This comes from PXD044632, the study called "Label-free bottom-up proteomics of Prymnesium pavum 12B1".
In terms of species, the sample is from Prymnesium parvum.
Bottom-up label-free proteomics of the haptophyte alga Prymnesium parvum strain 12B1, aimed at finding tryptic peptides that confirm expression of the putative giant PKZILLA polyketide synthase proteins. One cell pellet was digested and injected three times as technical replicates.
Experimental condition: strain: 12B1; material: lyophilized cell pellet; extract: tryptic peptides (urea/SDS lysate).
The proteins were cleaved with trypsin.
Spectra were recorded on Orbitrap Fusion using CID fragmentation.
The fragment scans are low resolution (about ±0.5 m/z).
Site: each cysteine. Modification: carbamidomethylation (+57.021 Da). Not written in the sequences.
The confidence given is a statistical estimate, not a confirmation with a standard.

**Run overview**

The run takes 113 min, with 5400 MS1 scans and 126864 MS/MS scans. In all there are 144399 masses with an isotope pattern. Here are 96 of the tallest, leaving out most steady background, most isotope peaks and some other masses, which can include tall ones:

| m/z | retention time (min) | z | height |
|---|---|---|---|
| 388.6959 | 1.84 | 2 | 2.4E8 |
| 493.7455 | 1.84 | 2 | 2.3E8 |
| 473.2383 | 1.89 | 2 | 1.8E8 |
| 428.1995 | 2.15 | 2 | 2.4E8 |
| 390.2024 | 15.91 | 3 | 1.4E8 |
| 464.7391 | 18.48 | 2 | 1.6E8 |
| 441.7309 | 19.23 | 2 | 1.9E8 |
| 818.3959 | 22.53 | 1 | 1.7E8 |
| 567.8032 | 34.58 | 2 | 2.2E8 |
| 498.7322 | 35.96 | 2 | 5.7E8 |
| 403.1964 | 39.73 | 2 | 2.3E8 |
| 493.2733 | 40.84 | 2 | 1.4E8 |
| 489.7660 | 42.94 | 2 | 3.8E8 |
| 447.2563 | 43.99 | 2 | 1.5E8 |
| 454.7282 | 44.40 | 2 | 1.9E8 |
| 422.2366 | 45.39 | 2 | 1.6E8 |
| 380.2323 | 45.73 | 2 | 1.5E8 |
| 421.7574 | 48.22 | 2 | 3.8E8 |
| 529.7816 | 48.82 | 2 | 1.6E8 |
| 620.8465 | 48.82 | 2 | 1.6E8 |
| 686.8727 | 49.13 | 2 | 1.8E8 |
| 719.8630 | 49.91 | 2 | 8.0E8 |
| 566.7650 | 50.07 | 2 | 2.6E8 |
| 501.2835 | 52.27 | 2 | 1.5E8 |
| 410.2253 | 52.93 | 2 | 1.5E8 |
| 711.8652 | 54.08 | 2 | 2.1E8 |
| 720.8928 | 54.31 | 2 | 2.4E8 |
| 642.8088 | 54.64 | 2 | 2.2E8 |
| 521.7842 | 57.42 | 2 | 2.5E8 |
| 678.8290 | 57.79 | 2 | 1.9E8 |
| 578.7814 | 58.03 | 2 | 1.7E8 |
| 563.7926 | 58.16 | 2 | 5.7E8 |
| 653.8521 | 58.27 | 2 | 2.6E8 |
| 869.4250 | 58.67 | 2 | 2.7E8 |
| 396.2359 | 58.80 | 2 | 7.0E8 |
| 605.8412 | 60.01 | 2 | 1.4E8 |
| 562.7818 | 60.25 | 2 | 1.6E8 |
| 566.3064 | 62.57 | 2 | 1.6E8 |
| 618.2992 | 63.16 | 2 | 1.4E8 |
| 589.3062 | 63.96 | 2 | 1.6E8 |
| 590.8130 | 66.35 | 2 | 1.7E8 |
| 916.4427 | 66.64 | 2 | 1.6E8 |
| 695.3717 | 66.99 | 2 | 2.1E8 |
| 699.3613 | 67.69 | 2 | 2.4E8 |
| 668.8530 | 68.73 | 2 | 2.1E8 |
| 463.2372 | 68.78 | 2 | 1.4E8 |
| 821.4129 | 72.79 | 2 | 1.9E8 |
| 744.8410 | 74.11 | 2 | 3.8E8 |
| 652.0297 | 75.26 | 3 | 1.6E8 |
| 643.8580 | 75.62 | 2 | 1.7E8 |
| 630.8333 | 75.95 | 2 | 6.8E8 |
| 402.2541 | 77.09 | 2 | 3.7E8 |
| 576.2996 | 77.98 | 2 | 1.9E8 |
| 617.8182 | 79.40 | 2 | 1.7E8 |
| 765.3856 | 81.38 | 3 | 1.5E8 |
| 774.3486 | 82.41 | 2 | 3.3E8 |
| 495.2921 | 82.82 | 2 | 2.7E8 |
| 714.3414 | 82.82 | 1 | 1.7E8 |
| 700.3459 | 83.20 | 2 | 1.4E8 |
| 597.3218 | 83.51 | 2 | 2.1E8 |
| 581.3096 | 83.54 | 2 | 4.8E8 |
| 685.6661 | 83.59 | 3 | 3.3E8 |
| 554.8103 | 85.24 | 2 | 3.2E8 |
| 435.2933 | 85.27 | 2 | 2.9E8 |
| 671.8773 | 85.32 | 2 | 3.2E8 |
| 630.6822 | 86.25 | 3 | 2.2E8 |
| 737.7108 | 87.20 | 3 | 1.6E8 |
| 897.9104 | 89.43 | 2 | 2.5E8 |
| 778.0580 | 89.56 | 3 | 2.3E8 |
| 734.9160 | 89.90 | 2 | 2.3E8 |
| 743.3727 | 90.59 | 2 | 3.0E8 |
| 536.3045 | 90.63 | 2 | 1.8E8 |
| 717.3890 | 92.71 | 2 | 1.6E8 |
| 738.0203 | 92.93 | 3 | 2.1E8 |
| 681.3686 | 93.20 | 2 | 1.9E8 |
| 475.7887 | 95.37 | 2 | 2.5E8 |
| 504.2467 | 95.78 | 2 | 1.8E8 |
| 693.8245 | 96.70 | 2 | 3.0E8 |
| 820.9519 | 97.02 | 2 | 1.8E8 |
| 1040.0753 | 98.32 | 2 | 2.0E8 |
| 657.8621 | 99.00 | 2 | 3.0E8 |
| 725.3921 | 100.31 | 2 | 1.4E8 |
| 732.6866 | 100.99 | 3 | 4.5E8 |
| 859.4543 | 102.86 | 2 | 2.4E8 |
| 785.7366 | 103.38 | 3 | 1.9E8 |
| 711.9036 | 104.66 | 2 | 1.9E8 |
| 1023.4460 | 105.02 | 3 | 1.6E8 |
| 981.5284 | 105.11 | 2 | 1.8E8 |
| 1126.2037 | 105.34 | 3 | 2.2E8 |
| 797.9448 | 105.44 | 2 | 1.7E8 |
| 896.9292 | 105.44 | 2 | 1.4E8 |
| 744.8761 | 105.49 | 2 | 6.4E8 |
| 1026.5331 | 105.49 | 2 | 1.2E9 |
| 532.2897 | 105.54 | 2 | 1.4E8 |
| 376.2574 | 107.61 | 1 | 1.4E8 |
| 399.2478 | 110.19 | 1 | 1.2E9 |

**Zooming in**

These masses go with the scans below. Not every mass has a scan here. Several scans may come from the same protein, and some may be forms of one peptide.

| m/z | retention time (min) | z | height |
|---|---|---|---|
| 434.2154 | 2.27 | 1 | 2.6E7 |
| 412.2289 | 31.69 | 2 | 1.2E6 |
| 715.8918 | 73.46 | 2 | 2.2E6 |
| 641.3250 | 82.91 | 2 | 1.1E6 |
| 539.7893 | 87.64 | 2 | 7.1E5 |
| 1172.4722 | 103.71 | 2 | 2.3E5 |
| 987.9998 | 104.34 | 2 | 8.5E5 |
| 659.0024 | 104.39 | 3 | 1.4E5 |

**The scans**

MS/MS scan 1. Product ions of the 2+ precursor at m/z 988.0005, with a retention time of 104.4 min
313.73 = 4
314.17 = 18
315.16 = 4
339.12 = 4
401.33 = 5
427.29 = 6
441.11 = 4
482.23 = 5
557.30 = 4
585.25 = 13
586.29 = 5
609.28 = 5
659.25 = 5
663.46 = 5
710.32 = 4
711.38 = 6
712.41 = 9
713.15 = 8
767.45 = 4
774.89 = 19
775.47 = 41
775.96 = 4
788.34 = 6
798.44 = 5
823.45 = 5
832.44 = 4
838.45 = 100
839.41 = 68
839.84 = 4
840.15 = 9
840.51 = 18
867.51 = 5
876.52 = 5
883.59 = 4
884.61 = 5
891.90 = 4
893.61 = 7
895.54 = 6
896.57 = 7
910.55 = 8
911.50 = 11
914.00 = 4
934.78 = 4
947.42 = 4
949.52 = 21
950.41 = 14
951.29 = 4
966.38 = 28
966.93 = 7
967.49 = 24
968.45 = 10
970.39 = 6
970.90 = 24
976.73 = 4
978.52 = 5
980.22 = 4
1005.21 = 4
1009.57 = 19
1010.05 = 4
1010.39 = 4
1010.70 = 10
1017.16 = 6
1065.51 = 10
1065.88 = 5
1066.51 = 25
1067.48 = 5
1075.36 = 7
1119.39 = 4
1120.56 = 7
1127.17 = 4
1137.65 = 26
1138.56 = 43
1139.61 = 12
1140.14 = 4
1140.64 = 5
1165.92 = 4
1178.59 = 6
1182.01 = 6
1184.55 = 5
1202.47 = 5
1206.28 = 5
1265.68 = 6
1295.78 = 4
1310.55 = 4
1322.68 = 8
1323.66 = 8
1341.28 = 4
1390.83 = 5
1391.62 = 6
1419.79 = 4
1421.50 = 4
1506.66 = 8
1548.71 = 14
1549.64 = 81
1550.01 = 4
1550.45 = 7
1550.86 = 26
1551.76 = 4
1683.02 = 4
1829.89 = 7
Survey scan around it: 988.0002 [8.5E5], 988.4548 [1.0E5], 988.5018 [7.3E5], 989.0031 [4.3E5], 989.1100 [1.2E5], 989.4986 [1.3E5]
Rank 1: IEALPEGSLVQPGVCMFK, 99%
What each peak is:
| m/z | ion |
|---|---|
| 585.25 | y(4) |
| 838.45 | y(7) |
| 966.38 | y(8) |
| 1065.51 | y(9) |
| 1178.59 | y(10) |
| 1265.68 | y(11) |
| 1322.68 | y(12) |
| 1548.71 | y(14) |
| 774.89 | y(14)++ |
| 314.17 | b(3) |
| 427.29 | b(4) |
| 710.32 | b(7) |
| 910.55 | b(9) |
| 1009.57 | b(10) |
| 1137.65 | b(11) |
| 1390.83 | b(14) |
| 949.52 | y(8)-NH3 |
| 1120.56 | b(11)-NH3 |
| 586.29 | y(4) iso1 |
| 839.41 | y(7) iso1 |
| 950.41 | y(8)-NH3 iso1 |
| 1323.66 | y(12) iso1 |

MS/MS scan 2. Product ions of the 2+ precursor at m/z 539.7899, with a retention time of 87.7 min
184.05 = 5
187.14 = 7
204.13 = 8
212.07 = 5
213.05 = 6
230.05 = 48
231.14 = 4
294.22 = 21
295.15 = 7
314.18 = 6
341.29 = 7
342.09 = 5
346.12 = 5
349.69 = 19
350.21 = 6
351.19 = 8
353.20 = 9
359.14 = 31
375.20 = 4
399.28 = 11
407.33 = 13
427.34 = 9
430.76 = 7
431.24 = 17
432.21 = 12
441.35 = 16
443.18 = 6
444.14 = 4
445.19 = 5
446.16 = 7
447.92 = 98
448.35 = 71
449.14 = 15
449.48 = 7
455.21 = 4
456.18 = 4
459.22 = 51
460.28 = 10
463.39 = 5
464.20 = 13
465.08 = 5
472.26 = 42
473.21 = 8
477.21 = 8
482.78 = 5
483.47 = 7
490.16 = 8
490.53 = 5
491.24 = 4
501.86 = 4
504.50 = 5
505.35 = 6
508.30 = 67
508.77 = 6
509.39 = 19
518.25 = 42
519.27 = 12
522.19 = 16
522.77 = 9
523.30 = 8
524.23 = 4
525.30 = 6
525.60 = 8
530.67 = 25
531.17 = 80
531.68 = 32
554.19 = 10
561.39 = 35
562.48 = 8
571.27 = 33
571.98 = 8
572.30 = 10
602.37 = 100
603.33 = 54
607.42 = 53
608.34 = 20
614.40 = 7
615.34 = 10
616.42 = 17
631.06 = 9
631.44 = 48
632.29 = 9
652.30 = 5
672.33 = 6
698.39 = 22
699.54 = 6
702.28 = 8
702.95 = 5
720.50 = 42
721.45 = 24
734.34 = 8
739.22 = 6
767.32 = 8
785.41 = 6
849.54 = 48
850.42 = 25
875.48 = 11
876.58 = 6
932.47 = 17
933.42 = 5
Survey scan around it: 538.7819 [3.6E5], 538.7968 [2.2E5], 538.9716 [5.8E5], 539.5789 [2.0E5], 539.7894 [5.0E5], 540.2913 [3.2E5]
Rank 1: NDELVTIFK, 99%
What each peak is:
| m/z | ion |
|---|---|
| 294.22 | y(2) |
| 407.33 | y(3) |
| 508.30 | y(4) |
| 607.42 | y(5) |
| 720.50 | y(6) |
| 849.54 | y(7) |
| 230.05 | b(2) |
| 359.14 | b(3) |
| 472.26 | b(4) |
| 571.27 | b(5) |
| 672.33 | b(6) |
| 785.41 | b(7) |
| 932.47 | b(8) |
| 212.07 | b(2)-H2O |
| 213.05 | b(2)-NH3 |
| 455.21 | b(4)-NH3 |
| 554.19 | b(5)-NH3 |
| 531.17 | precursor-H2O++ |
| 473.21 | b(4) iso1 |
| 608.34 | y(5) iso1 |
| 721.45 | y(6) iso1 |
| 850.42 | y(7) iso1 |
| 933.42 | b(8) iso1 |

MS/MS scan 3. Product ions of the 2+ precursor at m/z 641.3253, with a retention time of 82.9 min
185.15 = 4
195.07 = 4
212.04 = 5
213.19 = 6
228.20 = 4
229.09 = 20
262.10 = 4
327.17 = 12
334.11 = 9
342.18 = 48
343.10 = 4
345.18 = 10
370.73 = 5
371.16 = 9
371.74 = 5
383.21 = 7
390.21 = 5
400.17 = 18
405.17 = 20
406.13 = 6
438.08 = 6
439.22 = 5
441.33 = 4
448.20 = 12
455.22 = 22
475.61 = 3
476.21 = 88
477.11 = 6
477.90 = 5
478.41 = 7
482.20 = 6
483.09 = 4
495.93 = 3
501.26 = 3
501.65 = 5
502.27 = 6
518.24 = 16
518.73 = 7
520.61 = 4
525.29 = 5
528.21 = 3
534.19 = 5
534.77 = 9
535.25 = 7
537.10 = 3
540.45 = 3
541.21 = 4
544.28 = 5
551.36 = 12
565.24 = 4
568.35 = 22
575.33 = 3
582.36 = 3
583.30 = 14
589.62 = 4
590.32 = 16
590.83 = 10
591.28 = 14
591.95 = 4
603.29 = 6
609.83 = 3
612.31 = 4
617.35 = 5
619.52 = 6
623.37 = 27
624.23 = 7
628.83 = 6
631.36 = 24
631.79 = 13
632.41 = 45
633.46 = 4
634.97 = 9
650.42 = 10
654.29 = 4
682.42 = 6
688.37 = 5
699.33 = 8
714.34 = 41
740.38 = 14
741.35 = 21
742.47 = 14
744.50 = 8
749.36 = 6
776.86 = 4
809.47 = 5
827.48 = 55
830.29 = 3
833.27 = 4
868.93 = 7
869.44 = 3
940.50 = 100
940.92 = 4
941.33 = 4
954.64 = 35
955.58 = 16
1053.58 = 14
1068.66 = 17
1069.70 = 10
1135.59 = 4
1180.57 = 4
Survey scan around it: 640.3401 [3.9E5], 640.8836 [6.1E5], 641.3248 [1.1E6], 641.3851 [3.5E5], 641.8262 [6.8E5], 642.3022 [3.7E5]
Rank 1: NNILLMTDGYK, 95%
What each peak is:
| m/z | ion |
|---|---|
| 482.20 | y(4) |
| 583.30 | y(5) |
| 714.34 | y(6) |
| 827.48 | y(7) |
| 940.50 | y(8) |
| 1053.58 | y(9) |
| 229.09 | b(2) |
| 342.18 | b(3) |
| 455.22 | b(4) |
| 568.35 | b(5) |
| 699.33 | b(6) |
| 1135.59 | b(10) |
| 565.24 | y(5)-H2O |
| 809.47 | y(7)-H2O |
| 405.17 | y(7)-H2O++ |
| 212.04 | b(2)-NH3 |
| 551.36 | b(5)-NH3 |
| 682.42 | b(6)-NH3 |
| 632.41 | precursor-H2O++ |

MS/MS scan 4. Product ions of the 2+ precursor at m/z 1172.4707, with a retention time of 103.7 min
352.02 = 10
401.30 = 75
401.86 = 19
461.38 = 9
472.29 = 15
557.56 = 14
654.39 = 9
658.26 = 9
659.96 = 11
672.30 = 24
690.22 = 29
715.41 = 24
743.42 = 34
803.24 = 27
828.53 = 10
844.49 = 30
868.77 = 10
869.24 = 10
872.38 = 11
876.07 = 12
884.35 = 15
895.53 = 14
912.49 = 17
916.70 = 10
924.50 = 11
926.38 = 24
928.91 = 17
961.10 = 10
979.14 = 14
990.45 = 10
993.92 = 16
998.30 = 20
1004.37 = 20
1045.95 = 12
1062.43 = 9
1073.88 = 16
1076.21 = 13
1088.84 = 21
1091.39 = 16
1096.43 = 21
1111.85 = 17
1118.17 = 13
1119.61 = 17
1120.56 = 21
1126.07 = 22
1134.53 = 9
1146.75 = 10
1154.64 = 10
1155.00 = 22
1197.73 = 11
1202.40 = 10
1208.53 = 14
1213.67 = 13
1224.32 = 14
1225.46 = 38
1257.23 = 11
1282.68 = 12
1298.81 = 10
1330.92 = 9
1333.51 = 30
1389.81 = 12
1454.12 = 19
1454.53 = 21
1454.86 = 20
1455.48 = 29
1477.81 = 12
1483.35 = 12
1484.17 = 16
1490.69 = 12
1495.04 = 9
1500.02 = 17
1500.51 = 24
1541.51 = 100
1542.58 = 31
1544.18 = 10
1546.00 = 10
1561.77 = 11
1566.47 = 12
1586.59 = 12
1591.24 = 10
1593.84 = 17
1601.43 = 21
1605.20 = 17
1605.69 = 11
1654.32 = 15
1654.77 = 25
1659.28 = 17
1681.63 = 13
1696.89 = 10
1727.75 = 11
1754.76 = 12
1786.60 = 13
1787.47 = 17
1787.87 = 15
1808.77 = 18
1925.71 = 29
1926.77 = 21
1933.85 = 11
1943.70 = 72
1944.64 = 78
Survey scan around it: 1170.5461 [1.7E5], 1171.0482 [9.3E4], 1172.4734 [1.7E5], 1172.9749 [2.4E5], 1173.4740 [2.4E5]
Rank 1: GDWEAMLSGDYDCTGEGVPER, 99%
What each peak is:
| m/z | ion |
|---|---|
| 401.30 | y(3) |
| 743.42 | y(7) |
| 844.49 | y(8) |
| 1004.37 | y(9) |
| 1119.61 | y(10) |
| 1282.68 | y(11) |
| 1454.53 | y(13) |
| 1541.51 | y(14) |
| 1654.77 | y(15) |
| 928.91 | y(17)++ |
| 690.22 | b(6) |
| 803.24 | b(7) |
| 1062.43 | b(10) |
| 1225.46 | b(11) |
| 1500.51 | b(13) |
| 1601.43 | b(14) |
| 1787.47 | b(16) |
| 1943.70 | b(18) |
| 672.30 | b(6)-H2O |
| 872.38 | b(8)-H2O |
| 1925.71 | b(18)-H2O |
| 1542.58 | y(14) iso1 |
| 1926.77 | b(18)-H2O iso1 |
| 1944.64 | b(18) iso1 |

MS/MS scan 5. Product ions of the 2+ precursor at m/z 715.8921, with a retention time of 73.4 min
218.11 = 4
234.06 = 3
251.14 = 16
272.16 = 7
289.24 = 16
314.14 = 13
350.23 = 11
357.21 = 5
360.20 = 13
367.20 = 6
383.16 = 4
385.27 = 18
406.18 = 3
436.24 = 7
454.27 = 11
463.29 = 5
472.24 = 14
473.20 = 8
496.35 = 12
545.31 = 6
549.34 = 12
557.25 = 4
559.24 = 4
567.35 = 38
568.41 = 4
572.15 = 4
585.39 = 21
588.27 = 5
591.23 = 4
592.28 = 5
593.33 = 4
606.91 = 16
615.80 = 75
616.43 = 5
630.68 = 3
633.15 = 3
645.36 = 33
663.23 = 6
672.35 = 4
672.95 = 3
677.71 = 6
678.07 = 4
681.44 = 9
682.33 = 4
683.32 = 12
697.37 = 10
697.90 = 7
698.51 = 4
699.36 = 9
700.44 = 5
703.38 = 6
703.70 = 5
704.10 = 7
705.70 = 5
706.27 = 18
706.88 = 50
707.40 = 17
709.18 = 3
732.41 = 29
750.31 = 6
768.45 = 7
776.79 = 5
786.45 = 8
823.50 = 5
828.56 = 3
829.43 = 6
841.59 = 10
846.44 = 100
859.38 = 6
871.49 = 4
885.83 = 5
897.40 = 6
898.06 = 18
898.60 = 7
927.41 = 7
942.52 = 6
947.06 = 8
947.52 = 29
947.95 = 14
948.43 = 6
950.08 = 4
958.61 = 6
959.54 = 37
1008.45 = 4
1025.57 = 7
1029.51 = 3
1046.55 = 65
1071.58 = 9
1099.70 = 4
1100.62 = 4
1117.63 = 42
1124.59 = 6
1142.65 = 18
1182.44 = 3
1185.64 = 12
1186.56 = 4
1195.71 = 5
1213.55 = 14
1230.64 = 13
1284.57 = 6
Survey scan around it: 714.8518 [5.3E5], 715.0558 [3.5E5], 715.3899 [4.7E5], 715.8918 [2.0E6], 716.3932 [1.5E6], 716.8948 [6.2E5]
Rank 1: TVLASINSGDIAAAK, 99%
What each peak is:
| m/z | ion |
|---|---|
| 218.11 | y(2) |
| 289.24 | y(3) |
| 360.20 | y(4) |
| 588.27 | y(6) |
| 645.36 | y(7) |
| 732.41 | y(8) |
| 846.44 | y(9) |
| 959.54 | y(10) |
| 1046.55 | y(11) |
| 1117.63 | y(12) |
| 1230.64 | y(13) |
| 615.80 | y(13)++ |
| 314.14 | b(3) |
| 385.27 | b(4) |
| 472.24 | b(5) |
| 585.39 | b(6) |
| 699.36 | b(7) |
| 786.45 | b(8) |
| 958.61 | b(10) |
| 1071.58 | b(11) |
| 1142.65 | b(12) |
| 272.16 | y(3)-NH3 |
| 829.43 | y(9)-NH3 |
| 942.52 | y(10)-NH3 |
| 1029.51 | y(11)-NH3 |
| 1100.62 | y(12)-NH3 |
| 606.91 | y(13)-H2O++ |
| 367.20 | b(4)-H2O |
| 454.27 | b(5)-H2O |
| 567.35 | b(6)-H2O |
| 681.44 | b(7)-H2O |
| 768.45 | b(8)-H2O |
| 1124.59 | b(12)-H2O |
| 1195.71 | b(13)-H2O |
| 357.21 | a(4) |
| 1185.64 | a(13) |
| 706.88 | precursor-H2O++ |
| 568.41 | b(6)-H2O iso1 |

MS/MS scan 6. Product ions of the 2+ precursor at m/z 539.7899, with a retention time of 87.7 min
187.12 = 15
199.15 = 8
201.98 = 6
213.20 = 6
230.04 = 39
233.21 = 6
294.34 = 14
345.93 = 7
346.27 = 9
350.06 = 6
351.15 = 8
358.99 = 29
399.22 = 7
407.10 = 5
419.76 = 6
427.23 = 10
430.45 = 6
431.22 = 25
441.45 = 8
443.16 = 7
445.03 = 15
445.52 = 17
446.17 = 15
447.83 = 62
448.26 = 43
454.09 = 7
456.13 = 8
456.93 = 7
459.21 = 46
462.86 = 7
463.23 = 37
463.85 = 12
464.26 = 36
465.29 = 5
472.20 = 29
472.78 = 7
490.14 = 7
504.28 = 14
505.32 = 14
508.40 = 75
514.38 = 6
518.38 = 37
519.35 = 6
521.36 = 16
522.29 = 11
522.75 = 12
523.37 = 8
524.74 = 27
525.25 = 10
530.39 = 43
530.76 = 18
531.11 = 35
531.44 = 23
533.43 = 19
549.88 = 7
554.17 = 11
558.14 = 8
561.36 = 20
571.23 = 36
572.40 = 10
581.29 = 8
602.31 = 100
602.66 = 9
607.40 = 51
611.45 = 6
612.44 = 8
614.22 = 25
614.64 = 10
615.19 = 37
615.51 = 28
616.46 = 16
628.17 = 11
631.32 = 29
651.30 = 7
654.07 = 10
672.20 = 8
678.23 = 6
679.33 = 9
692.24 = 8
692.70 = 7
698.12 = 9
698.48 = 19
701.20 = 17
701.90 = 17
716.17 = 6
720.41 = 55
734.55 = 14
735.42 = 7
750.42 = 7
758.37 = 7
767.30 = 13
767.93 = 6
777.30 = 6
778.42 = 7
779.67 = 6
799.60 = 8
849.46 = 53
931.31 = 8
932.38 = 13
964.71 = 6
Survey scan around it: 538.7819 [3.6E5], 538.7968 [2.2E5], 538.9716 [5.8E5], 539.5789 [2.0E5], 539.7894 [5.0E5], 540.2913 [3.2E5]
Same precursor as scan 2 and at about the same time. The peaks in common include that scan's b(5), b(6), b(8), y(3), y(4), y(5), y(6) and y(7).
Rank 1: NDELVTIFK, 99%
What each peak is:
| m/z | ion |
|---|---|
| 407.10 | y(3) |
| 508.40 | y(4) |
| 607.40 | y(5) |
| 720.41 | y(6) |
| 849.46 | y(7) |
| 230.04 | b(2) |
| 358.99 | b(3) |
| 472.20 | b(4) |
| 571.23 | b(5) |
| 672.20 | b(6) |
| 932.38 | b(8) |
| 454.09 | b(4)-H2O |
| 554.17 | b(5)-NH3 |
| 767.30 | b(7)-H2O |
| 201.98 | a(2) |
| 531.11 | precursor-H2O++ |
| 572.40 | b(5) iso1 |

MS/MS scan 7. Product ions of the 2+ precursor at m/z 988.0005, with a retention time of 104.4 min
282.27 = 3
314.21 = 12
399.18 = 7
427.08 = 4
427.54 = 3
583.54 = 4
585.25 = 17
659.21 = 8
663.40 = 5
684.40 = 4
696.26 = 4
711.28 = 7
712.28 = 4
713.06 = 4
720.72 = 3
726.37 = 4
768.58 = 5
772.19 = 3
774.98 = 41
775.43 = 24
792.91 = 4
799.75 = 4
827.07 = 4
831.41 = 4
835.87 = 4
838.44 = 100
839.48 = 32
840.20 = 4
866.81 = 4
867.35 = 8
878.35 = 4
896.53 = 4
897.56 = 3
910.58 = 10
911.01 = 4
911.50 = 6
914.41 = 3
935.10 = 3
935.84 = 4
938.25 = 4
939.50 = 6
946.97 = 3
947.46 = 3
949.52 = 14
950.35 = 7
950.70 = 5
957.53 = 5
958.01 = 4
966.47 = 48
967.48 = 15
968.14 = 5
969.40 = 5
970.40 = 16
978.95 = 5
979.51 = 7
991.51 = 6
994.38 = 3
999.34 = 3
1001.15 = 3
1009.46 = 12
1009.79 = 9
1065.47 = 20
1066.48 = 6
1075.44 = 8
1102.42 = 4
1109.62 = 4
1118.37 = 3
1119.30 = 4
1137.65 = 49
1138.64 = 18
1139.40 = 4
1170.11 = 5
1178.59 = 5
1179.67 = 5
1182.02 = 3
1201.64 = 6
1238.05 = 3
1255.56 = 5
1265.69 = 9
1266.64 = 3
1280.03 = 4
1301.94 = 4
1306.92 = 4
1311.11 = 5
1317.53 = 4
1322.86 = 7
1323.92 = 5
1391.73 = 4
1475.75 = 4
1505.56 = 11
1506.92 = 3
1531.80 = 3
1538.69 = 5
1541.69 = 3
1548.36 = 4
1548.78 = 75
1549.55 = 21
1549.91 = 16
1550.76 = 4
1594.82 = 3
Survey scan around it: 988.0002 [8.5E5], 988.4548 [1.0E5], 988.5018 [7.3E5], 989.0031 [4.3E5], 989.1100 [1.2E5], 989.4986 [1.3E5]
The same precursor as scan 1 and at about the same time. The peaks in common include that scan's y(4), y(7), y(8), y(9), y(10), y(11), y(14) and y(14)++.
Rank 1: IEALPEGSLVQPGVCMFK, 99%
What each peak is:
| m/z | ion |
|---|---|
| 585.25 | y(4) |
| 684.40 | y(5) |
| 838.44 | y(7) |
| 966.47 | y(8) |
| 1065.47 | y(9) |
| 1178.59 | y(10) |
| 1265.69 | y(11) |
| 726.37 | y(13)++ |
| 1548.78 | y(14) |
| 774.98 | y(14)++ |
| 831.41 | y(15)++ |
| 867.35 | y(16)++ |
| 314.21 | b(3) |
| 910.58 | b(9) |
| 1009.46 | b(10) |
| 1137.65 | b(11) |
| 949.52 | y(8)-NH3 |
| 1531.80 | y(14)-NH3 |
| 991.51 | b(10)-H2O |
| 1109.62 | a(11) |
| 839.48 | y(7) iso1 |
| 950.35 | y(8)-NH3 iso1 |
| 967.48 | y(8) iso1 |
| 1066.48 | y(9) iso1 |
| 1138.64 | b(11) iso1 |
| 1179.67 | y(10) iso1 |
| 1266.64 | y(11) iso1 |

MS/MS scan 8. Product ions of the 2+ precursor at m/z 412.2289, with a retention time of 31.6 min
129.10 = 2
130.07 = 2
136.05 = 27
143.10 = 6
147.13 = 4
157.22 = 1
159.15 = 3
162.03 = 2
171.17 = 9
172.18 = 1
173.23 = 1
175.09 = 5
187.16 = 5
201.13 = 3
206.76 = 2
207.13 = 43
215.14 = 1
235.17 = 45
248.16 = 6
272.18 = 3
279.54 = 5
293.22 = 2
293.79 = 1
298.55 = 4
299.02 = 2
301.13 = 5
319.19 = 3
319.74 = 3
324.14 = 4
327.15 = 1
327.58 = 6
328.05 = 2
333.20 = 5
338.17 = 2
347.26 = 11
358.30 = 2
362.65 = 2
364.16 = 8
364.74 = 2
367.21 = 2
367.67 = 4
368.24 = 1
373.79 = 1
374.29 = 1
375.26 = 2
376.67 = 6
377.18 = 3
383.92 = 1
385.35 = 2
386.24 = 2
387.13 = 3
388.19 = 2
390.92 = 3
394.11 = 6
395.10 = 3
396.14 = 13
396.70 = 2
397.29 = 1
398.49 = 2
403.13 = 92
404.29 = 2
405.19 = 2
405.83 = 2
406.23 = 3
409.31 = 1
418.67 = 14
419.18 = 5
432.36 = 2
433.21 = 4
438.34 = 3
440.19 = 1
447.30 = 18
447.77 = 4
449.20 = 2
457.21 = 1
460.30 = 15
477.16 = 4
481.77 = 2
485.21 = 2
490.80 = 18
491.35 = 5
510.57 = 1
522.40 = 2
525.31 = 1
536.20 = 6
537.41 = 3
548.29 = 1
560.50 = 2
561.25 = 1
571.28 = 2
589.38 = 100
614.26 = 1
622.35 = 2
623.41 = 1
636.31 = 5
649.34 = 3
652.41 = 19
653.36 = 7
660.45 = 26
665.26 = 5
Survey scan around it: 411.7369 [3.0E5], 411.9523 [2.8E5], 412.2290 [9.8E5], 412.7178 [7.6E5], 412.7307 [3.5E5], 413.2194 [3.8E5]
Rank 1: YAEIVTK, 99%
What each peak is:
| m/z | ion |
|---|---|
| 147.13 | y(1) |
| 248.16 | y(2) |
| 347.26 | y(3) |
| 460.30 | y(4) |
| 589.38 | y(5) |
| 660.45 | y(6) |
| 235.17 | b(2) |
| 364.16 | b(3) |
| 477.16 | b(4) |
| 130.07 | y(1)-NH3 |
| 207.13 | a(2) |
| 403.13 | precursor-H2O++ |

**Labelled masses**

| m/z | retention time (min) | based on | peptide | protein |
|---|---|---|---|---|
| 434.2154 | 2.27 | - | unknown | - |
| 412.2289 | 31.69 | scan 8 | YAEIVTK | Nicotinamide phosphoribosyltransferase (A0AB34IIR9) |
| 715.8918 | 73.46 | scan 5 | TVLASINSGDIAAAK | Nicotinamide phosphoribosyltransferase (A0AB34IIR9) |
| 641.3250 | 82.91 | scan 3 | NNILLMTDGYK | Nicotinamide phosphoribosyltransferase (A0AB34IIR9) |
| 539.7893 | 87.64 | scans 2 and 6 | NDELVTIFK | Nicotinamide phosphoribosyltransferase (A0AB34IIR9) |
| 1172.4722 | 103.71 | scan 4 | GDWEAMLSGDYDCTGEGVPER | Nicotinamide phosphoribosyltransferase (A0AB34IIR9) |
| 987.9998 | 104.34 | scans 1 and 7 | IEALPEGSLVQPGVCMFK | Nicotinamide phosphoribosyltransferase (A0AB34IIR9) |
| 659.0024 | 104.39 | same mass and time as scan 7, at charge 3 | IEALPEGSLVQPGVCMFK | Nicotinamide phosphoribosyltransferase (A0AB34IIR9) |

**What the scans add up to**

- Scans 1, 2, 3, 4, 5, 6, 7 and 8: 6 peptides of Nicotinamide phosphoribosyltransferase (AB1Y20_014084, A0AB34IIR9). These scans cover residues 148-158, 378-398, 406-423, 734-740, 882-890 and 1007-1021 of its 1032 residues.